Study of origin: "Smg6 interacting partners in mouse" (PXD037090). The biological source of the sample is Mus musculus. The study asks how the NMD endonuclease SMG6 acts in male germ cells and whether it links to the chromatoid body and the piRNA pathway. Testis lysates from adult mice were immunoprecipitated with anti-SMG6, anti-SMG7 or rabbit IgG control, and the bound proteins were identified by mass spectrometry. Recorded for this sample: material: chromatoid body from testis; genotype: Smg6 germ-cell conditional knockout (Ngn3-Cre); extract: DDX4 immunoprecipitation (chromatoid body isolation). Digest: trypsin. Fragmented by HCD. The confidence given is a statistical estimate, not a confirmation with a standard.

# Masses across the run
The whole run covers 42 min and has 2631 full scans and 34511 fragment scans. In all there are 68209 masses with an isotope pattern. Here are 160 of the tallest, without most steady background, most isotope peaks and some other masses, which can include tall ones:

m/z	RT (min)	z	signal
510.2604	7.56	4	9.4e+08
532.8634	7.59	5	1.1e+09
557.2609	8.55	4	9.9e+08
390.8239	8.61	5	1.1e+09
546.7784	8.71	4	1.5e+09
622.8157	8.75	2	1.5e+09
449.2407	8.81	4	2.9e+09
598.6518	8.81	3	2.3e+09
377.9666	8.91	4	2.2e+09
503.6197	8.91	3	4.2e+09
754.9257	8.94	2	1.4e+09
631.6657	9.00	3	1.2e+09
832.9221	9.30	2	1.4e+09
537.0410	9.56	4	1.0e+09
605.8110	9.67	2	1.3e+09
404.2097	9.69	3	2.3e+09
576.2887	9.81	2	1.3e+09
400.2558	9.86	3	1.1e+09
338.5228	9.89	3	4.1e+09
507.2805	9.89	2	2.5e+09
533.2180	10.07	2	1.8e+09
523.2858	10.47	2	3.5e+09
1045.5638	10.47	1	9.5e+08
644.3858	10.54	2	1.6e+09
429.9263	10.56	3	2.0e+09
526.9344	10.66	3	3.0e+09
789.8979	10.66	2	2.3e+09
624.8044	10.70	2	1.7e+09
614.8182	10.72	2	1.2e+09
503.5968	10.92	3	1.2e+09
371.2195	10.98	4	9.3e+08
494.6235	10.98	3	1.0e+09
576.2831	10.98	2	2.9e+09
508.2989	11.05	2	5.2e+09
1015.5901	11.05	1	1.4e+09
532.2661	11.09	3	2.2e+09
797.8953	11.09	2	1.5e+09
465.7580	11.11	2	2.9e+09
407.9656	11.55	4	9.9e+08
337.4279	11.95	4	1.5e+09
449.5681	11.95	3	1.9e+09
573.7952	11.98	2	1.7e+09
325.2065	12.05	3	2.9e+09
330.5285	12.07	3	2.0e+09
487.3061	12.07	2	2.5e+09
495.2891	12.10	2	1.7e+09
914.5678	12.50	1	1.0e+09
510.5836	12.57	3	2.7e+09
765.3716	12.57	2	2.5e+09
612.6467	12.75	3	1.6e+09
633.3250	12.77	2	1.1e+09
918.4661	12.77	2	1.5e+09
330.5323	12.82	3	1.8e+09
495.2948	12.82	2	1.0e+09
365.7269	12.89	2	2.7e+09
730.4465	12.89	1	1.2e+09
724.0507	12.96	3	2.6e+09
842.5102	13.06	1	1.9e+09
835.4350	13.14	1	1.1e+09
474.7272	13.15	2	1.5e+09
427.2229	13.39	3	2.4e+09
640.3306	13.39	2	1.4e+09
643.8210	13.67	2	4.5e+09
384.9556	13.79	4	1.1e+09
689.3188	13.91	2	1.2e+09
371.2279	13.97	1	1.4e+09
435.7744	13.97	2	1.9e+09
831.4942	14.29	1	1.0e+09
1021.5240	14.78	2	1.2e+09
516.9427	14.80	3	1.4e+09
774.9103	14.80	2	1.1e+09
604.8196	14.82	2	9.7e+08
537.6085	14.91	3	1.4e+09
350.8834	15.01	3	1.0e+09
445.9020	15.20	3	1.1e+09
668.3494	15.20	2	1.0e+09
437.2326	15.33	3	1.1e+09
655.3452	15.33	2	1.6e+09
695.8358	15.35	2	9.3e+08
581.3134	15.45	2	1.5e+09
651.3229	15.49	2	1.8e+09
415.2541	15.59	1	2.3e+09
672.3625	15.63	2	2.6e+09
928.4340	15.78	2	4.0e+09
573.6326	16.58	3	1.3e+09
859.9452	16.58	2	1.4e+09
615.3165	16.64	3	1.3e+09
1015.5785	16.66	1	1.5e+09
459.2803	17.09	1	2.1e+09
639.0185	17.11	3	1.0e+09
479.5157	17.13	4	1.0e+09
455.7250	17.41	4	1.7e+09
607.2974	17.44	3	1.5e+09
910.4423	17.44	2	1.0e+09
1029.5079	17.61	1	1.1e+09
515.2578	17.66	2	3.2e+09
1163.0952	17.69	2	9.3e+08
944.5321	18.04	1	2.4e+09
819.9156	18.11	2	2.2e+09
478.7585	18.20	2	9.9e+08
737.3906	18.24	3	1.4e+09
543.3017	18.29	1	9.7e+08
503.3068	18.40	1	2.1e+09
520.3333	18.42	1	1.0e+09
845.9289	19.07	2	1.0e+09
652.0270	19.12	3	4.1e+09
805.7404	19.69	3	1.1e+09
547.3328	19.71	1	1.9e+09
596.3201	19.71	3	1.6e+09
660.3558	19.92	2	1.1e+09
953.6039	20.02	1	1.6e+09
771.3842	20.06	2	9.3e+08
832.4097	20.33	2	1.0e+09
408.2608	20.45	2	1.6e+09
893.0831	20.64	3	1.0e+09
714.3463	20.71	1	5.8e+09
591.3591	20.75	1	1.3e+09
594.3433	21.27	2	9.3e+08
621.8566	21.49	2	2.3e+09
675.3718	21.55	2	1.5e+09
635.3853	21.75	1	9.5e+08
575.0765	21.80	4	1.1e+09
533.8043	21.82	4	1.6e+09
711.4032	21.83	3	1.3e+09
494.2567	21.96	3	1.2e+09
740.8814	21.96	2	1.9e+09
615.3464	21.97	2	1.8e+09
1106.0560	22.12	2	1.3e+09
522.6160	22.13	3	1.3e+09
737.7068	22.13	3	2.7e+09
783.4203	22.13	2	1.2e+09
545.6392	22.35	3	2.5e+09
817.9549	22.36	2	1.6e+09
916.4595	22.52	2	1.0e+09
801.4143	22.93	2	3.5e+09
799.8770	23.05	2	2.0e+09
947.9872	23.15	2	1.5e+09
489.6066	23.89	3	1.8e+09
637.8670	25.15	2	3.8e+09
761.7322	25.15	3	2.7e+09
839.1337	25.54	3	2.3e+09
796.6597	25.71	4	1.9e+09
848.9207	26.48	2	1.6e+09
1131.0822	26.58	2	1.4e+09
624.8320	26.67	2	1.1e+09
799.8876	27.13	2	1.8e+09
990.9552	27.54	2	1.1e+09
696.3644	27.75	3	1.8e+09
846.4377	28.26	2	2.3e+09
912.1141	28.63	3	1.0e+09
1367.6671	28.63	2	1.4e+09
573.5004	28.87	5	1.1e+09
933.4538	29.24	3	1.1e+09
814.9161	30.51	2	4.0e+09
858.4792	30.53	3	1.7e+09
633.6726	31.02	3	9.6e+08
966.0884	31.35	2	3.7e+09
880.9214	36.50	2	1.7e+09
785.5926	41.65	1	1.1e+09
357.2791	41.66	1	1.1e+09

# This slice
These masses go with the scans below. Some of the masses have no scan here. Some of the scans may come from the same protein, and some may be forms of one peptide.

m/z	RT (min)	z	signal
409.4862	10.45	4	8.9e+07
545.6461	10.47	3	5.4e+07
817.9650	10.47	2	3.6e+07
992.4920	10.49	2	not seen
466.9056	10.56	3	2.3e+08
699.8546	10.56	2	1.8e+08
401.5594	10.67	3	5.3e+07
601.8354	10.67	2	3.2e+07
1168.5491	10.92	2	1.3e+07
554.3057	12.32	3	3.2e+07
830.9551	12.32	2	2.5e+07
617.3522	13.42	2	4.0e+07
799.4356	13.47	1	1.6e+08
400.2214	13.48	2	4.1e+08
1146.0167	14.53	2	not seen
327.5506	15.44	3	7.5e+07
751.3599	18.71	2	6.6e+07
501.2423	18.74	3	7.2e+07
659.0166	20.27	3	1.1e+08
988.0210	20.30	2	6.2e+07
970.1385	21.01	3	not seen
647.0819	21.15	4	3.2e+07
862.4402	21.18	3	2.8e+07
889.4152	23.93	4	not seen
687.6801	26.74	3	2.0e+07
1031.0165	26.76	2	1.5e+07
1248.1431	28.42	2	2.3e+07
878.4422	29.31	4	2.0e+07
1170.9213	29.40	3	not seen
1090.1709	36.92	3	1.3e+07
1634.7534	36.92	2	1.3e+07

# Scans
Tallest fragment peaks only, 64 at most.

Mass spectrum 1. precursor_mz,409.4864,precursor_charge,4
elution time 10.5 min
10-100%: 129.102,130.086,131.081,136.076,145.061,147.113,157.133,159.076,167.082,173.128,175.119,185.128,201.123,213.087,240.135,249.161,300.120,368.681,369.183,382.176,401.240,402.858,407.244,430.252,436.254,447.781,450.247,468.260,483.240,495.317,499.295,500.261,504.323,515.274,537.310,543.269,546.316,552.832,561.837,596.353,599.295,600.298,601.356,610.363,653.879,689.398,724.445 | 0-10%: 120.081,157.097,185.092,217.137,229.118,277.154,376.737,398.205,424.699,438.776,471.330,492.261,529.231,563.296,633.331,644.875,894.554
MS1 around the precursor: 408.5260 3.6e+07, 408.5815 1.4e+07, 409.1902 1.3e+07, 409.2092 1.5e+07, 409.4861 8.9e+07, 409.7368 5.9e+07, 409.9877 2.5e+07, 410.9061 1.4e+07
Proposed peptide: GSLASPDLGLKKPSHK, near certain, 99%
Fragment annotation: 129.10 y(1)-H2O | 130.09 y(1)-NH3 | 131.08 AS-CO internal | 145.06 b(2) | 147.11 y(1) | 157.10 SP-CO internal | 157.13 LA-CO internal | 159.08 AS internal | 167.08 SP-H2O internal | 173.13 SL-CO internal | 185.09 SP internal | 185.13 LA internal | 201.12 SL internal | 213.09 PD internal | 229.12 DL internal | 240.14 b(3)-H2O | 300.12 SPD internal | 398.21 b(5)-H2O | 407.24 y(11)³⁺ | 436.25 y(12)³⁺ | 438.78 y(8)-H2O²⁺ | 447.78 y(8)²⁺ | 450.25 y(4)-H2O | 468.26 y(4) | 495.32 y(9)-H2O²⁺ | 504.32 y(9)²⁺ | 552.83 y(10)-H2O²⁺ | 561.84 y(10)²⁺ | 596.35 y(5) | 601.36 y(11)-H2O²⁺ | 610.36 y(11)²⁺ | 644.88 y(12)-H2O²⁺ | 653.88 y(12)²⁺ | 689.40 y(13)²⁺ | 724.45 y(6) | 894.55 y(8)

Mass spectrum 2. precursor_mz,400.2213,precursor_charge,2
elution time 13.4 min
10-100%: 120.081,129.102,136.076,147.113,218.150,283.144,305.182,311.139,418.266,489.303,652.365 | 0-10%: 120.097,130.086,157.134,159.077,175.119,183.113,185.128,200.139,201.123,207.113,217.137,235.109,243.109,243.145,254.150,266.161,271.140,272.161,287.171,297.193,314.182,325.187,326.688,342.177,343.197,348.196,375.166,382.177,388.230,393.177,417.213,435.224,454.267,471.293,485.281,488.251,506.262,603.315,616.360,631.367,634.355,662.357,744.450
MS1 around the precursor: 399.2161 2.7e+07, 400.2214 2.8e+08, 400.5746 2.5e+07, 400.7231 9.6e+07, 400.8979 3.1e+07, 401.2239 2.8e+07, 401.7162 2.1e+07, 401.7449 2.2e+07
Proposed peptide: FYALSAK, near certain, 99%
Fragment annotation: 120.08 Imm-F | 129.10 y(1)-H2O | 130.09 y(1)-NH3 | 136.08 Imm-Y | 147.11 y(1) | 157.13 AL-CO internal | 159.08 SA internal | 185.13 AL internal | 200.14 y(2)-H2O | 201.12 y(2)-NH3 | 207.11 YA-CO internal | 218.15 y(2) | 235.11 YA internal | 254.15 ALS-H2O internal | 272.16 ALS internal | 283.14 a(2) | 287.17 y(3)-H2O | 305.18 y(3) | 311.14 b(2) | 326.69 y(6)²⁺ | 343.20 ALSA internal | 382.18 b(3) | 418.27 y(4) | 435.22 YALS internal | 471.29 y(5)-H2O | 489.30 y(5) | 634.36 y(6)-H2O | 652.37 y(6)

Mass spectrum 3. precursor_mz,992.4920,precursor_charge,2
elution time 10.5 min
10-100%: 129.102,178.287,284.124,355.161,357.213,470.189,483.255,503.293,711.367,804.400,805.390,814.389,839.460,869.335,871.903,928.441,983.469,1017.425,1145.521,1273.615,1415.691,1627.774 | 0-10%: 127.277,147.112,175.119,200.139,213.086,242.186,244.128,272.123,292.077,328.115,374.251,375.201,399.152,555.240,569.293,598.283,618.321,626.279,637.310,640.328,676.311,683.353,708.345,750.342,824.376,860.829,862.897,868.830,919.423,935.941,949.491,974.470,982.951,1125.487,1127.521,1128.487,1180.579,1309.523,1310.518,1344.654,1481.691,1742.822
Proposed peptide: IKDPDAAKPEDWDERAK, near certain, 99%
Fragment annotation: 129.10 y(1)-H2O | 147.11 y(1) | 200.14 y(2)-H2O | 213.09 DP internal | 242.19 b(2) | 244.13 KD internal | 284.12 PDA internal | 328.12 DPD internal | 355.16 PDAA internal | 357.21 b(3) | 374.25 y(3) | 399.15 DPDA internal | 483.26 PDAAK internal | 503.29 y(4) | 569.29 b(5) | 618.32 y(5) | 637.31 y(10)²⁺ | 640.33 b(6) | 708.35 y(12)²⁺ | 711.37 b(7) | 804.40 y(6) | 805.39 y(14)-H2O²⁺ | 814.39 y(14)²⁺ | 839.46 b(8) | 862.90 y(15)-H2O²⁺ | 871.90 y(15)²⁺ | 919.42 y(7) | 1127.52 y(9)-H2O | 1128.49 y(9)-NH3 | 1145.52 y(9) | 1180.58 b(11) | 1273.62 y(10) | 1344.65 y(11) | 1415.69 y(12) | 1481.69 b(13) | 1627.77 y(14)

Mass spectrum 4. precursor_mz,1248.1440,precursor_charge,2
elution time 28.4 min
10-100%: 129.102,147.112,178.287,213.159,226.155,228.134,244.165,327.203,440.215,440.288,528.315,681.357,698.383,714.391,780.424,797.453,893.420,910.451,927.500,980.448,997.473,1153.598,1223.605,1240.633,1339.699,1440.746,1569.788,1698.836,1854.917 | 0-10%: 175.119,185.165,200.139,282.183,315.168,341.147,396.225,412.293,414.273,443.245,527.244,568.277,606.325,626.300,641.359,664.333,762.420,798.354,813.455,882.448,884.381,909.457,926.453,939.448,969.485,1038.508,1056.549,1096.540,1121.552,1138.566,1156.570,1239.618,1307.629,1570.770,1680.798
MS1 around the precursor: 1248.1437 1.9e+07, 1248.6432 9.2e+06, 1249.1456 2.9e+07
Proposed peptide: VLNLSNGVEETVSPENVWNGIPK, near certain, 99%
Fragment annotation: 129.10 y(1)-H2O | 147.11 y(1) | 185.17 a(2) | 200.14 LN-CO internal | 213.16 b(2) | 226.16 y(2)-H2O | 228.13 LN internal | 244.17 y(2) | 315.17 NLS internal | 327.20 b(3) | 341.15 PEN internal | 412.29 a(4) | 414.27 y(4) | 440.22 PENV internal | 440.29 b(4) | 528.32 y(5) | 641.36 b(6) | 681.36 b(7)-NH3 | 698.38 b(7) | 714.39 y(6) | 780.42 b(8)-NH3 | 797.45 b(8) | 813.46 y(7) | 909.46 b(9)-NH3 | 927.50 y(8) | 1038.51 b(10)-NH3 | 1056.55 y(9) | 1138.57 b(11)-H2O | 1153.60 y(10) | 1156.57 b(11) | 1223.61 y(11)-NH3 | 1239.62 prec-NH3²⁺ | 1240.63 y(11) | 1339.70 y(12) | 1440.75 y(13) | 1569.79 y(14) | 1698.84 y(15) | 1854.92 y(17)

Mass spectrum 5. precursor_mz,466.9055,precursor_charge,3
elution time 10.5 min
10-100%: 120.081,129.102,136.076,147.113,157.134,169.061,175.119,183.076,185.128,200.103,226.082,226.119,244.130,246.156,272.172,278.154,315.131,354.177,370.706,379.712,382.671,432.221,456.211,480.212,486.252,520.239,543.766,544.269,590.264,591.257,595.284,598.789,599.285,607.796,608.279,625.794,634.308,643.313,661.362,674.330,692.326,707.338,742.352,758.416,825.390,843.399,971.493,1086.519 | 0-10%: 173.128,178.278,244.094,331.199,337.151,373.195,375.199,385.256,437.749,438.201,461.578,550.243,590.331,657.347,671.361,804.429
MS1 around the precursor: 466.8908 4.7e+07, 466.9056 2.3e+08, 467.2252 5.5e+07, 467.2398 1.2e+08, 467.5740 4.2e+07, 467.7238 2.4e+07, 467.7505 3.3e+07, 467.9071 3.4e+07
Proposed peptide: IAQDKTFYGEAR, near certain, 99%
Fragment annotation: 120.08 Imm-F | 136.08 Imm-Y | 157.13 a(2) | 175.12 y(1) | 185.13 b(2) | 200.10 AQ internal | 244.09 QD internal | 244.13 DK internal | 246.16 y(2) | 315.13 AQD internal | 375.20 y(3) | 432.22 y(4) | 486.25 y(8)²⁺ | 543.77 y(9)²⁺ | 544.27 y(9)²⁺ 13C | 595.28 y(5) | 598.79 y(10)-H2O²⁺ | 599.29 y(10)-NH3²⁺ | 607.80 y(10)²⁺ | 634.31 y(11)-H2O²⁺ | 643.31 y(11)²⁺ | 742.35 y(6) | 804.43 b(7) | 825.39 y(7)-H2O | 843.40 y(7) | 971.49 y(8) | 1086.52 y(9)
Apparently also in the isolation window: KFEDATVQSDMK, 3+, precursor 466.89. Ions: 147.11 y(1) | 278.15 y(2) | 480.21 y(4) | 520.24 b(4) | 692.33 b(6) | 707.34 y(6)

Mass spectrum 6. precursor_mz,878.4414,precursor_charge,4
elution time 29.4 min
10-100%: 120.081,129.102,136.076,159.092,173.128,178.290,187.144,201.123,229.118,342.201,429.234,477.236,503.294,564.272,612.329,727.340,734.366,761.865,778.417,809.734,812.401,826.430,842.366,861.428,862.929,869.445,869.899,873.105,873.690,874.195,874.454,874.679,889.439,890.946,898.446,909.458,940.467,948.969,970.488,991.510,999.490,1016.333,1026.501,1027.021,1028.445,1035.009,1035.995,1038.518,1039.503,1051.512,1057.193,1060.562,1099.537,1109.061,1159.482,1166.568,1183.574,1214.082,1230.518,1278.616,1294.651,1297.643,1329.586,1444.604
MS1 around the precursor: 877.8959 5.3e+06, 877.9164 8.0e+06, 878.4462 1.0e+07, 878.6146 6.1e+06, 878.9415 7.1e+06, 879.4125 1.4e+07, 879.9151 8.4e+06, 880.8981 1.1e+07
Proposed peptide: DLLNGVKPQDVDFATTATPTQMKEMFQSAGIR selected as M+1, very likely, 90%
Fragment annotation: 120.08 Imm-F | 201.12 a(2) | 229.12 b(2) | 342.20 b(3) | 503.29 y(5) | 612.33 b(6) | 778.42 y(7) | 812.40 y(14)²⁺ | 862.93 y(15)²⁺ | 873.69 prec-H2O⁴⁺ | 889.44 y(16)-H2O²⁺ | 898.45 y(16)²⁺ | 909.46 y(8) | 940.47 y(17)-NH3²⁺ | 948.97 y(17)²⁺ | 999.49 y(18)²⁺ | 1026.50 y(19)-NH3²⁺ | 1035.01 y(19)²⁺ | 1038.52 y(9) | 1099.54 y(20)-H2O²⁺ | 1294.65 b(12) | 1297.64 y(11)

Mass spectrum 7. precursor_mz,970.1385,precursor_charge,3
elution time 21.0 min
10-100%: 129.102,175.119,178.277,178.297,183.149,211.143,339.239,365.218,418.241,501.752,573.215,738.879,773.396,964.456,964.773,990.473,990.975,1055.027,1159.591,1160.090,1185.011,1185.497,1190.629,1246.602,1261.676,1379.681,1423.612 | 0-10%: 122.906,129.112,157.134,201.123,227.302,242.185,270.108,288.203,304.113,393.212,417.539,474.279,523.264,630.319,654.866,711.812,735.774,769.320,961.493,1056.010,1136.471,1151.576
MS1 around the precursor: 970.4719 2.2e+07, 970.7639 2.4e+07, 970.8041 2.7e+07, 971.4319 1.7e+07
Proposed peptide: ATDSSEPLKPYQDFVIDSREPDATAR, very likely, 90%
Fragment annotation: 129.11 Imm-R | 175.12 y(1) | 270.11 b(3)-H2O | 304.11 TDS internal | 339.24 PLK internal | 418.24 y(4) | 501.75 y(9)²⁺ | 573.22 b(6)-H2O | 630.32 y(6) | 738.88 y(13)²⁺ | 964.46 prec-NH3³⁺ | 990.47 y(17)²⁺ | 990.98 y(17)²⁺ 13C | 1159.59 y(20)²⁺ | 1160.09 y(20)²⁺ 13C

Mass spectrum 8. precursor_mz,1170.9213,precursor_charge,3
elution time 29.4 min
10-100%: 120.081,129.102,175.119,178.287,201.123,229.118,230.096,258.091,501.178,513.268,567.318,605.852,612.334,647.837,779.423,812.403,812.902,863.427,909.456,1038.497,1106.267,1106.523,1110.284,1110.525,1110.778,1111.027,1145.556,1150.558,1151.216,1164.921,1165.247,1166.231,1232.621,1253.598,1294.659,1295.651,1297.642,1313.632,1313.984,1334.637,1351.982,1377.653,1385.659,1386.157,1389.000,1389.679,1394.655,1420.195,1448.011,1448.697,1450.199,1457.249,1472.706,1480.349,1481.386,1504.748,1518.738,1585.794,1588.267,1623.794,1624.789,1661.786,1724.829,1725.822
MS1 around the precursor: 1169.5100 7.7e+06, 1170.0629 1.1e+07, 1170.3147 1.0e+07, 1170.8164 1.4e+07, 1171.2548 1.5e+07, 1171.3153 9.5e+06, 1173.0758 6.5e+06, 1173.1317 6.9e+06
Proposed peptide: DLLNGVKPQDVDFATTATPTQMKEMFQSAGIR selected as M+1, very likely, 85%
Fragment annotation: 120.08 Imm-F | 175.12 y(1) | 201.12 a(2) | 229.12 b(2) | 513.27 b(5) | 612.33 b(6) | 647.84 b(12)²⁺ | 812.40 y(14)²⁺ | 812.90 y(14)²⁺ 13C | 909.46 y(8) | 1038.50 y(9) | 1164.92 prec-NH3³⁺ | 1165.25 prec-NH3³⁺ 13C | 1294.66 b(12) | 1297.64 y(11) | 1385.66 y(25)²⁺ | 1386.16 y(25)²⁺ 13C | 1518.74 y(28)-H2O²⁺ | 1623.79 y(14) | 1624.79 y(14) 13C | 1724.83 y(15) | 1725.82 y(15) 13C

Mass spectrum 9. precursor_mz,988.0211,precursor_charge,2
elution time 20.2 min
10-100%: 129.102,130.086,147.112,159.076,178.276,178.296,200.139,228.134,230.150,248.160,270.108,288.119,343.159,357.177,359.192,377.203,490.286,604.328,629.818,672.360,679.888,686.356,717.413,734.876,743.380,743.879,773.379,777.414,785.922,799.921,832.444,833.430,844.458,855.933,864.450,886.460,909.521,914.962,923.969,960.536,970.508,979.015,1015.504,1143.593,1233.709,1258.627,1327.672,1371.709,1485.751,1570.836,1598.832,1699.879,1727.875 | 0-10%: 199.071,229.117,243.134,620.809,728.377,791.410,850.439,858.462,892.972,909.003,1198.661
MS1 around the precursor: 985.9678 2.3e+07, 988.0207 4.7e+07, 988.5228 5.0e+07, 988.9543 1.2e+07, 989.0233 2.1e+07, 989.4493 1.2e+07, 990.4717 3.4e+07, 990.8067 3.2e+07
Proposed peptide: ASELSERLEKDLNIETK, near certain, 99%
Fragment annotation: 129.10 y(1)-H2O | 130.09 y(1)-NH3 | 147.11 y(1) | 159.08 b(2) | 200.14 LN-CO internal | 228.13 LN internal | 229.12 DL internal | 230.15 y(2)-H2O | 243.13 EL internal | 248.16 y(2) | 270.11 b(3)-H2O | 288.12 b(3) | 343.16 DLN internal | 357.18 NIE internal | 359.19 y(3)-H2O | 377.20 y(3) | 490.29 y(4) | 604.33 y(5) | 620.81 b(11)-H2O²⁺ | 629.82 b(11)²⁺ | 679.89 y(11)²⁺ | 686.36 b(12)²⁺ | 717.41 y(6) | 743.38 b(13)²⁺ | 743.88 b(13)²⁺ 13C | 773.38 b(7) | 791.41 b(14)-NH3²⁺ | 799.92 b(14)²⁺ | 832.44 y(7) | 844.46 y(14)²⁺ | 855.93 b(15)-NH3²⁺ | 858.46 a(8) | 864.45 b(15)²⁺ | 886.46 b(8) | 914.96 b(16)²⁺ | 960.54 y(8) | 979.02 prec-H2O²⁺ | 1015.50 b(9) | 1143.59 b(10) | 1258.63 b(11) | 1371.71 b(12) | 1485.75 b(13) | 1570.84 a(14) | 1598.83 b(14) | 1699.88 a(15) | 1727.88 b(15)

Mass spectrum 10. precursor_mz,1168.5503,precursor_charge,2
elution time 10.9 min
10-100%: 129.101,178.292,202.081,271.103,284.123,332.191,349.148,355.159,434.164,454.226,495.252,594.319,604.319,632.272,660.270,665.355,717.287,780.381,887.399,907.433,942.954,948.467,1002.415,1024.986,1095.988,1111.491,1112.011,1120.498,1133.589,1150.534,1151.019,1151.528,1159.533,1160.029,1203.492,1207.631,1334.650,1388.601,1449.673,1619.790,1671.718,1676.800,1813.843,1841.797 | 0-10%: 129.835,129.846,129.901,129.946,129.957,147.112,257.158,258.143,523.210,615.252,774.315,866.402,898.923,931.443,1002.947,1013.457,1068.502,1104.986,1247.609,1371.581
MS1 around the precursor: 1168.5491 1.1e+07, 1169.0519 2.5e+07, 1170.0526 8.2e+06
Proposed peptide: NSSYAHGGLDSNGKPADAVYGQK, near certain, 99%
Fragment annotation: 129.10 y(1)-H2O | 147.11 y(1) | 202.08 b(2) | 257.16 y(2)-H2O | 258.14 y(2)-NH3 | 271.10 b(3)-H2O | 284.12 PAD internal | 332.19 y(3) | 349.15 YGQ internal | 355.16 PADA internal | 434.16 b(4)-H2O | 454.23 PADAV internal | 495.25 y(4) | 523.21 b(5) | 594.32 y(5) | 632.27 a(6) | 660.27 b(6) | 665.36 y(6) | 717.29 b(7) | 774.32 b(8) | 780.38 y(7) | 887.40 b(9) | 898.92 y(18)-NH3²⁺ | 907.43 y(18)²⁺ | 931.44 y(9)-NH3 | 942.95 y(19)²⁺ | 948.47 y(9) | 1002.42 b(10) | 1002.95 b(20)²⁺ | 1133.59 y(11) | 1159.53 prec-H2O²⁺ | 1160.03 prec-NH3²⁺ | 1203.49 b(12) | 1247.61 y(12) | 1334.65 y(13) | 1371.58 b(14)-NH3 | 1388.60 b(14) | 1449.67 y(14) | 1619.79 y(16) | 1671.72 b(17) | 1676.80 y(17) | 1813.84 y(18) | 1841.80 b(19)

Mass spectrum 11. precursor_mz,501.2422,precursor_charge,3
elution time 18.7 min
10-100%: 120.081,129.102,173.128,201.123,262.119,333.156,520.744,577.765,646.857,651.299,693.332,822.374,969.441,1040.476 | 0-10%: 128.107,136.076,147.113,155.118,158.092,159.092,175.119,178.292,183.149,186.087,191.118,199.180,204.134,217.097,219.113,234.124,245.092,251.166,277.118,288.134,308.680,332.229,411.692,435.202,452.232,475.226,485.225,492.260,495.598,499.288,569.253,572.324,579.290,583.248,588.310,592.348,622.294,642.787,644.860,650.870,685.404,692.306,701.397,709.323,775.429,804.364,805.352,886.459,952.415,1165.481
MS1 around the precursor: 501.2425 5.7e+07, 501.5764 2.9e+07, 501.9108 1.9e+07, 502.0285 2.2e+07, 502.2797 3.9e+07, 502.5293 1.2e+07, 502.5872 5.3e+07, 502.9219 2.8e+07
Proposed peptide: SIFNAFENSC[+57.0215]KGK, near certain, 99%
Fragment annotation: 120.08 Imm-F | 129.10 y(1)-H2O | 147.11 y(1) | 158.09 NA-CO internal | 173.13 a(2) | 186.09 NA internal | 191.12 AF-CO internal | 201.12 b(2) | 204.13 y(2) | 219.11 AF internal | 234.12 FN-CO internal | 262.12 FN internal | 277.12 FE internal | 332.23 y(3) | 333.16 FNA internal | 411.69 y(7)²⁺ | 485.23 y(8)²⁺ | 492.26 y(4) | 520.74 y(9)²⁺ | 569.25 y(10)-NH3²⁺ | 577.77 y(10)²⁺ | 579.29 y(5) | 642.79 y(11)-NH3²⁺ | 651.30 y(11)²⁺ | 693.33 y(6) | 804.36 y(7)-H2O | 805.35 y(7)-NH3 | 822.37 y(7) | 952.42 y(8)-NH3 | 969.44 y(8) | 1040.48 y(9)

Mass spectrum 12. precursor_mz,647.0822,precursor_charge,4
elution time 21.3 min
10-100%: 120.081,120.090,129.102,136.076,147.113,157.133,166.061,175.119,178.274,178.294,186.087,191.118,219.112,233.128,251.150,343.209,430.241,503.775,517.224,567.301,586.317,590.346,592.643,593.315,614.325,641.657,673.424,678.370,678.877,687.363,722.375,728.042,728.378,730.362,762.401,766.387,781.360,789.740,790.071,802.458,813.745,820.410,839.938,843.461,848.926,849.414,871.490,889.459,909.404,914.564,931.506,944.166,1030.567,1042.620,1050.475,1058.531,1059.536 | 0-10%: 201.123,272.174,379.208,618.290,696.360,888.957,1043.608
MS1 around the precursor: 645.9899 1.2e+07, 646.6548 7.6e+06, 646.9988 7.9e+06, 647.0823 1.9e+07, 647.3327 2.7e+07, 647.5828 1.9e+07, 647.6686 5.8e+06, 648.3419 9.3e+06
Proposed peptide: FAANPNQNKNMALLSQLYHSPAR, near certain, 99%
Fragment annotation: 120.08 Imm-F | 136.08 Imm-Y | 175.12 y(1) | 191.12 a(2) | 219.11 b(2) | 343.21 y(3) | 430.24 y(4) | 567.30 y(5) | 586.32 y(10)²⁺ | 678.37 y(12)²⁺ | 678.88 y(12)²⁺ 13C | 728.04 y(19)³⁺ | 728.38 y(19)³⁺ 13C | 730.36 y(6) | 789.74 y(21)³⁺ | 790.07 y(21)³⁺ 13C | 843.46 y(7) | 1058.53 y(9) | 1059.54 y(9) 13C
Apparently also in the isolation window: YPGVSNYQVEEDIGKLK, 3+, precursor 647.00. Ions: 147.11 y(1) | 618.29 b(6) | 673.42 y(6) | 909.40 b(8) | 931.51 y(8)

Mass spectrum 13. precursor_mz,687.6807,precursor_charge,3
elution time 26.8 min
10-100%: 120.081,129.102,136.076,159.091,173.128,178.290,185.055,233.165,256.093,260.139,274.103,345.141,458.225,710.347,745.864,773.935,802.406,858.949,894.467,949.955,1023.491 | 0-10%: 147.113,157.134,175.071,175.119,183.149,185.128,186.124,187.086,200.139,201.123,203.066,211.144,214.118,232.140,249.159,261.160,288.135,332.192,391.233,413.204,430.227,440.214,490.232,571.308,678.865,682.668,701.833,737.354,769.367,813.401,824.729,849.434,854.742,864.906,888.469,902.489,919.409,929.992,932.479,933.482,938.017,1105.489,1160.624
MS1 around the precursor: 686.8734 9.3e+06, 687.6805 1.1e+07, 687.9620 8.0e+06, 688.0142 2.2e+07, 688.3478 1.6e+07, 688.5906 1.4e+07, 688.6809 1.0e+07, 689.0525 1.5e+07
Proposed peptide: DSAALLAPLFSEEEAREGR, very likely, 90%
Fragment annotation: 120.08 Imm-F | 157.13 AL-CO internal | 175.07 a(2) | 175.12 y(1) | 183.15 PL-CO internal | 185.06 b(2)-H2O | 185.13 AL internal | 203.07 b(2) | 211.14 PL internal | 232.14 y(2) | 233.17 LF-CO internal | 256.09 b(3)-H2O | 261.16 LF internal | 274.10 b(3) | 345.14 b(4) | 430.23 a(5) | 440.21 b(5)-H2O | 458.23 b(5) | 571.31 b(6) | 701.83 y(12)-NH3²⁺ | 710.35 y(12)²⁺ | 737.35 y(13)-NH3²⁺ | 745.86 y(13)²⁺ | 802.41 y(14)²⁺ | 858.95 y(15)²⁺ | 894.47 y(16)²⁺ | 929.99 y(17)²⁺

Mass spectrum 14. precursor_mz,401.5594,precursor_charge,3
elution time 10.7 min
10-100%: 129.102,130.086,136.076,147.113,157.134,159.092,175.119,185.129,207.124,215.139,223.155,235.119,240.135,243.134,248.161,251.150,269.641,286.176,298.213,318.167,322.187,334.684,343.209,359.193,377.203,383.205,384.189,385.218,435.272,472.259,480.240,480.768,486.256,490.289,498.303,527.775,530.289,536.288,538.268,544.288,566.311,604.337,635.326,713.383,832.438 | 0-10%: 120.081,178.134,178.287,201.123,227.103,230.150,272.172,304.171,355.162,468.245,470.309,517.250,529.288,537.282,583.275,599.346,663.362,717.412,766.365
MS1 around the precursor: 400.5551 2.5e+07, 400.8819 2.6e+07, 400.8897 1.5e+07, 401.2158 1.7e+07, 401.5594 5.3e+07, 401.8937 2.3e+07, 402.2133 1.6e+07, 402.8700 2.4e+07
Relative to scan 9, this peptide measures about 772.37 Da lighter. The peaks in common include scan 9's y(1), y(2), y(3), y(4), y(5), y(6) and y(7). Moved by the same mass: scan 9's b(9) to 243.13 (b(2) here), b(11) to 486.26 (b(4) here), b(12) to 599.35 (b(5) here), b(13) to 713.38 (b(6) here).
Proposed peptide: LEKDLNIETK, near certain, 99%
Fragment annotation: 129.10 y(1)-H2O | 130.09 y(1)-NH3 | 147.11 y(1) | 215.14 a(2) | 230.15 y(2)-H2O | 235.12 b(4)-NH3²⁺ | 243.13 b(2) | 248.16 y(2) | 359.19 y(3)-H2O | 377.20 y(3) | 468.25 b(4)-H2O | 472.26 y(8)-NH3²⁺ | 480.77 y(8)²⁺ | 486.26 b(4) | 490.29 y(4) | 536.29 y(9)-H2O²⁺ | 599.35 b(5) | 604.34 y(5) | 713.38 b(6) | 717.41 y(6) | 832.44 y(7)
Apparently also in the isolation window: HLALMPHPER, 3+, precursor 400.88. Ions: 175.12 y(1) | 251.15 b(2) | 322.19 b(3) | 435.27 b(4) | 566.31 b(5) | 635.33 y(5) | 663.36 b(6) | 766.37 y(6)

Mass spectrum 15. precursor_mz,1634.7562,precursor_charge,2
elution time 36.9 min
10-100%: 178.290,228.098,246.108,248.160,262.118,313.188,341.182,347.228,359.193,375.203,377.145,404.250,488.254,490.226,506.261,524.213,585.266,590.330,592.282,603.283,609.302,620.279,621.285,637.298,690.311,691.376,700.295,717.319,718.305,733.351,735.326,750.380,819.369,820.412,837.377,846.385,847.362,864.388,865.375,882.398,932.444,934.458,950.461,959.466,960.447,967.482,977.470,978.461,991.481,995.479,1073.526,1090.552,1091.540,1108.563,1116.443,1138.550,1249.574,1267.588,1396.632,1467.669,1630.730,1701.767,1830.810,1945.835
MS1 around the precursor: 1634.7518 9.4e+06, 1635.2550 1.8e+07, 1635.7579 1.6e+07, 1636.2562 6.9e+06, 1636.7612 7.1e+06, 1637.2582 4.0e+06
Proposed peptide: SGTIFDNFLITNDEAYAEEFGNETWGVTK, near certain, 99%
Fragment annotation: 228.10 b(3)-H2O | 246.11 b(3) | 248.16 y(2) | 262.12 NF internal | 341.18 b(4)-H2O | 347.23 y(3) | 359.19 b(4) | 375.20 NFL internal | 377.15 FDN internal | 404.25 y(4) | 488.25 b(5)-H2O | 490.23 IFDN internal | 506.26 b(5) | 524.21 FDNF internal | 590.33 y(5) | 603.28 b(6)-H2O | 621.29 b(6) | 691.38 y(6) | 717.32 b(7)-H2O | 718.31 b(7)-NH3 | 735.33 b(7) | 820.41 y(7) | 864.39 b(8)-H2O | 865.38 b(8)-NH3 | 882.40 b(8) | 934.46 y(8) | 967.48 a(9) | 977.47 b(9)-H2O | 978.46 b(9)-NH3 | 991.48 y(9) | 995.48 b(9) | 1090.55 b(10)-H2O | 1091.54 b(10)-NH3 | 1108.56 b(10) | 1138.55 y(10) | 1249.57 y(11)-H2O | 1267.59 y(11) | 1396.63 y(12) | 1467.67 y(13) | 1630.73 y(14) | 1701.77 y(15) | 1830.81 y(16) | 1945.84 y(17)

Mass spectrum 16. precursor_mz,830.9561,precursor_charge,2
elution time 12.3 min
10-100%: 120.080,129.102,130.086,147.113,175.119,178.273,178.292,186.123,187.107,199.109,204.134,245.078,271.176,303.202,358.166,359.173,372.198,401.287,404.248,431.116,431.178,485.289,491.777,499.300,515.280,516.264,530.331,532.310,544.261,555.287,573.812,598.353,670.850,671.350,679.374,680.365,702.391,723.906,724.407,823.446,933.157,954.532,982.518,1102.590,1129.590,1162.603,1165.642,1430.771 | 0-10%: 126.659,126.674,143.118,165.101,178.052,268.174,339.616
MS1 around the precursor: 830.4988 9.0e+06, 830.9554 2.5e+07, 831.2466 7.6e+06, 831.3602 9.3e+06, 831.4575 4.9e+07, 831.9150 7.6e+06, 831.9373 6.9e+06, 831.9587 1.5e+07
Proposed peptide: VDKRPSEAVFQTVGK, near certain, 99%
Fragment annotation: 120.08 Imm-F | 129.10 y(1)-H2O | 130.09 y(1)-NH3 | 147.11 y(1) | 186.12 y(2)-H2O | 187.11 a(2) | 204.13 y(2) | 303.20 y(3) | 404.25 y(4) | 491.78 b(9)²⁺ | 499.30 b(4) | 515.28 y(5)-NH3 | 532.31 y(5) | 670.85 b(12)-H2O²⁺ | 671.35 b(12)-NH3²⁺ | 679.37 y(6) | 723.91 y(13)²⁺ | 724.41 y(13)²⁺ 13C | 954.53 a(9) | 982.52 b(9) | 1129.59 b(10) | 1162.60 y(11)

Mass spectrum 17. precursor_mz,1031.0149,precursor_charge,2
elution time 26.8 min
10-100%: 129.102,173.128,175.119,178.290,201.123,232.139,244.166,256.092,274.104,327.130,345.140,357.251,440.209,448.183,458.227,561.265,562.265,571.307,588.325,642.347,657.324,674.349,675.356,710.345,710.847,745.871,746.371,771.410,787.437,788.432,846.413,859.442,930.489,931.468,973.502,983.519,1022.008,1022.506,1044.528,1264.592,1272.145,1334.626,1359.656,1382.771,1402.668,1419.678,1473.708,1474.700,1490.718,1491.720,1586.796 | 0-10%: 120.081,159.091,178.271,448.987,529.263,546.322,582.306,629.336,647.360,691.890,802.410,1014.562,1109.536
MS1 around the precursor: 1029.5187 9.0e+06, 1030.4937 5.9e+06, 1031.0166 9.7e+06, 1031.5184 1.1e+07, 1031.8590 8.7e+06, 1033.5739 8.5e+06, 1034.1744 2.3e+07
The same neutral mass as scan 13, in a different charge state and at about the same time. The peaks in common include scan 13's b(4), b(5), b(6), y(1), y(2), y(12)²⁺, y(13)²⁺ and y(14)²⁺.
Proposed peptide: DSAALLAPLFSEEEAREGR, near certain, 99%
Fragment annotation: 120.08 Imm-F | 175.12 y(1) | 232.14 y(2) | 256.09 b(3)-H2O | 274.10 b(3) | 327.13 b(4)-H2O | 345.14 b(4) | 440.21 b(5)-H2O | 458.23 b(5) | 571.31 b(6) | 588.33 y(5) | 642.35 b(7) | 710.35 y(12)²⁺ | 710.85 y(12)²⁺ 13C | 745.87 y(13)²⁺ | 746.37 y(13)²⁺ 13C | 802.41 y(14)²⁺ | 846.41 y(7) | 973.50 y(18)²⁺ | 1022.01 prec-H2O²⁺ | 1022.51 prec-NH3²⁺ | 1402.67 y(12)-NH3 | 1419.68 y(12) | 1473.71 b(14) | 1474.70 b(14) 13C | 1490.72 y(13) | 1491.72 y(13) 13C | 1586.80 y(14)-NH3

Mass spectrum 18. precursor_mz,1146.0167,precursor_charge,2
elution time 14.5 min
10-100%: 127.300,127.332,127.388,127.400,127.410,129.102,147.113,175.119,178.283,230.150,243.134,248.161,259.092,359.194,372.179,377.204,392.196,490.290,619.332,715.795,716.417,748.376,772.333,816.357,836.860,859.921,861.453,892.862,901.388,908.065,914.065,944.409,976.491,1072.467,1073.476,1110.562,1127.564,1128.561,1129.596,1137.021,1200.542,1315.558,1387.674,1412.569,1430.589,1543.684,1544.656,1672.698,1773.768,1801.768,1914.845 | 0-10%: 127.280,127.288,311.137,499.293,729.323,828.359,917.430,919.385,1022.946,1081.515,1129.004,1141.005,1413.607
Proposed peptide: EAQEDRSQQQDDIEELETK, near certain, 99%
Fragment annotation: 129.10 y(1)-H2O | 147.11 y(1) | 230.15 y(2)-H2O | 243.13 IE internal | 248.16 y(2) | 259.09 EE internal | 311.14 b(3)-H2O | 359.19 y(3)-H2O | 372.18 IEE internal | 377.20 y(3) | 490.29 y(4) | 619.33 y(5) | 715.80 b(12)²⁺ | 729.32 b(6) | 748.38 y(6) | 772.33 b(13)²⁺ | 816.36 b(7) | 828.36 b(14)-NH3²⁺ | 836.86 b(14)²⁺ | 859.92 y(14)²⁺ | 861.45 y(7) | 892.86 b(15)-NH3²⁺ | 901.39 b(15)²⁺ | 917.43 y(15)²⁺ | 944.41 b(8) | 976.49 y(8) | 1072.47 b(9) | 1073.48 b(9) 13C | 1081.52 y(18)²⁺ | 1137.02 prec-H2O²⁺ | 1200.54 b(10) | 1315.56 b(11) | 1412.57 b(12)-H2O | 1430.59 b(12) | 1543.68 b(13) | 1672.70 b(14) | 1773.77 a(15) | 1801.77 b(15) | 1914.85 b(16)

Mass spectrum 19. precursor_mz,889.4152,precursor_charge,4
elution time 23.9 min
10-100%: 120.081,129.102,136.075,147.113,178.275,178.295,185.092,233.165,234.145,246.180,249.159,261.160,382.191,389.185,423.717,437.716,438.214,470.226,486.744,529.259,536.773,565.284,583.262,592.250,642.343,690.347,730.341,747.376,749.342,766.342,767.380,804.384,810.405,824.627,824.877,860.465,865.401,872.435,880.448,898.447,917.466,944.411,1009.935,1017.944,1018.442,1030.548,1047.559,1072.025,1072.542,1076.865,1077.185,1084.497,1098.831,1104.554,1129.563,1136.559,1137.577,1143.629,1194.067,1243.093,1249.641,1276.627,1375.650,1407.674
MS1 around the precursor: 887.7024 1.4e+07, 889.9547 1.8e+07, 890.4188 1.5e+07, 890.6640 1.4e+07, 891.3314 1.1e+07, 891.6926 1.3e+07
Proposed peptide: LFPSGLDQKDMHGDSEYNIMFGPDIC[+57.0215]GPGTKK, very likely, 90%
Fragment annotation: 120.08 Imm-F | 129.10 y(1)-H2O | 136.08 Imm-Y | 147.11 y(1) | 233.17 a(2) | 261.16 b(2) | 470.23 PSGLD internal | 536.77 y(10)²⁺ | 565.28 y(11)²⁺ | 747.38 y(7) | 860.47 y(8) | 1017.94 b(18)²⁺ | 1018.44 b(18)²⁺ 13C | 1072.54 y(10) | 1084.50 y(20)-H2O²⁺ | 1098.83 y(30)³⁺ | 1129.56 y(11) | 1276.63 y(12) | 1407.67 y(13)

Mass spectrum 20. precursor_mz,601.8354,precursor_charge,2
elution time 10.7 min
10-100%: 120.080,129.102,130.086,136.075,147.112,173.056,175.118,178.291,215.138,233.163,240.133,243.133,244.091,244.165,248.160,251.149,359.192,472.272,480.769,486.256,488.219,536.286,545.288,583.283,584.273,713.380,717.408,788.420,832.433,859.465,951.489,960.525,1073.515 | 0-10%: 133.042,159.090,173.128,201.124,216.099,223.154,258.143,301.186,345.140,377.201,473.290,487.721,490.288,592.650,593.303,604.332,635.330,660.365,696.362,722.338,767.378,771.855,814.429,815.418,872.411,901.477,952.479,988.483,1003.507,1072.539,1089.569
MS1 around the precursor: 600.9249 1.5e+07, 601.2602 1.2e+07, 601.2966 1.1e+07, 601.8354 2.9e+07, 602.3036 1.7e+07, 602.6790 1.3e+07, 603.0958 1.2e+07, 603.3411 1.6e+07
The same neutral mass as scan 14, in a different charge state and at about the same time. The peaks in common include that scan's y(1), y(2), y(3), y(4), y(5), y(6), y(7) and y(8)²⁺.
Proposed peptide: LEKDLNIETK, near certain, 99%
Fragment annotation: 129.10 y(1)-H2O | 130.09 y(1)-NH3 | 147.11 y(1) | 215.14 a(2) | 240.13 EK-H2O internal | 243.13 b(2) | 248.16 y(2) | 258.14 EK internal | 359.19 y(3)-H2O | 377.20 y(3) | 472.27 y(4)-H2O | 480.77 y(8)²⁺ | 486.26 b(4) | 490.29 y(4) | 536.29 y(9)-H2O²⁺ | 545.29 y(9)²⁺ | 604.33 y(5) | 696.36 b(6)-NH3 | 713.38 b(6) | 717.41 y(6) | 814.43 y(7)-H2O | 815.42 y(7)-NH3 | 832.43 y(7) | 960.53 y(8) | 1072.54 y(9)-NH3 | 1089.57 y(9)
Apparently also in the isolation window: TNEAQAIETAR, 2+, precursor 602.30. Ions: 175.12 y(1) | 216.10 b(2) | 345.14 b(3) | 660.37 y(6) | 788.42 y(7) | 859.47 y(8)

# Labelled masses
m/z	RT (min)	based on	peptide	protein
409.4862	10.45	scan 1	GSLASPDLGLKKPSHK	Tdrd6
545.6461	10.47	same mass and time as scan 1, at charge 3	GSLASPDLGLKKPSHK	Tdrd6
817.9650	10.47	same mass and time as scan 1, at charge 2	GSLASPDLGLKKPSHK	Tdrd6
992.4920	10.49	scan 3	IKDPDAAKPEDWDERAK	Calr
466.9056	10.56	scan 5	IAQDKTFYGEAR	Tdrd6
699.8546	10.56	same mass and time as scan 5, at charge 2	IAQDKTFYGEAR	Tdrd6
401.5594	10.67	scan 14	LEKDLNIETK	Tdrd6
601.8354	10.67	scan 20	LEKDLNIETK	Tdrd6
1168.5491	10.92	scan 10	NSSYAHGGLDSNGKPADAVYGQK	G3bp1
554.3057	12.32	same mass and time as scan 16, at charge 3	VDKRPSEAVFQTVGK	Tdrd6
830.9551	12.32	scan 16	VDKRPSEAVFQTVGK	Tdrd6
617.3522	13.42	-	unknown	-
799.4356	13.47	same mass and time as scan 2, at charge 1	FYALSAK	Calr
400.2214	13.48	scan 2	FYALSAK	Calr
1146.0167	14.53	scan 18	EAQEDRSQQQDDIEELETK	Wnk1
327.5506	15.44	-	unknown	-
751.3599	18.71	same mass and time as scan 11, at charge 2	SIFNAFENSC[+57.0215]KGK	Tdrd6
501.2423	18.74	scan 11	SIFNAFENSC[+57.0215]KGK	Tdrd6
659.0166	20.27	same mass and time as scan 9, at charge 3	ASELSERLEKDLNIETK	Tdrd6
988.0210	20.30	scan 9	ASELSERLEKDLNIETK	Tdrd6
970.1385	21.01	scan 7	ATDSSEPLKPYQDFVIDSREPDATAR	Trnt1
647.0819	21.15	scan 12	FAANPNQNKNMALLSQLYHSPAR	Elavl1
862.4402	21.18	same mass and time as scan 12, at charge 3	FAANPNQNKNMALLSQLYHSPAR	Elavl1
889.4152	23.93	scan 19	LFPSGLDQKDMHGDSEYNIMFGPDIC[+57.0215]GPGTKK	Calr
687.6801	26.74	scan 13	DSAALLAPLFSEEEAREGR	Tdrd6
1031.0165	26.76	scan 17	DSAALLAPLFSEEEAREGR	Tdrd6
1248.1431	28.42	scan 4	VLNLSNGVEETVSPENVWNGIPK	Tdrd6
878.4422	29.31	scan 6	DLLNGVKPQDVDFATTATPTQMKEMFQSAGIR selected as M+1	Trnt1
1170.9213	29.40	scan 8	DLLNGVKPQDVDFATTATPTQMKEMFQSAGIR selected as M+1	Trnt1
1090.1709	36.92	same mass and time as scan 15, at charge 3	SGTIFDNFLITNDEAYAEEFGNETWGVTK	Calr
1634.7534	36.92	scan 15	SGTIFDNFLITNDEAYAEEFGNETWGVTK	Calr

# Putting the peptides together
- Scans 1, 4, 5, 9, 11, 13, 14, 16, 17 and 20: 8 peptides of Tudor domain-containing protein 6 (Tdrd6, P61407). These scans cover residues 1722-1766, 1777-1789, 1991-2009 and 2059-2096 of its 2134 residues.
- Scans 2, 3, 15 and 19: 4 peptides of Calreticulin (Calr, P14211). These scans cover residues 74-80, 112-143, 208-224 and 323-351 of its 416 residues.
- Scans 6, 7 and 8: 2 peptides of CCA tRNA nucleotidyltransferase 1, mitochondrial (Trnt1, Q8K1J6). These scans cover residues 68-99 and 336-361 of its 434 residues.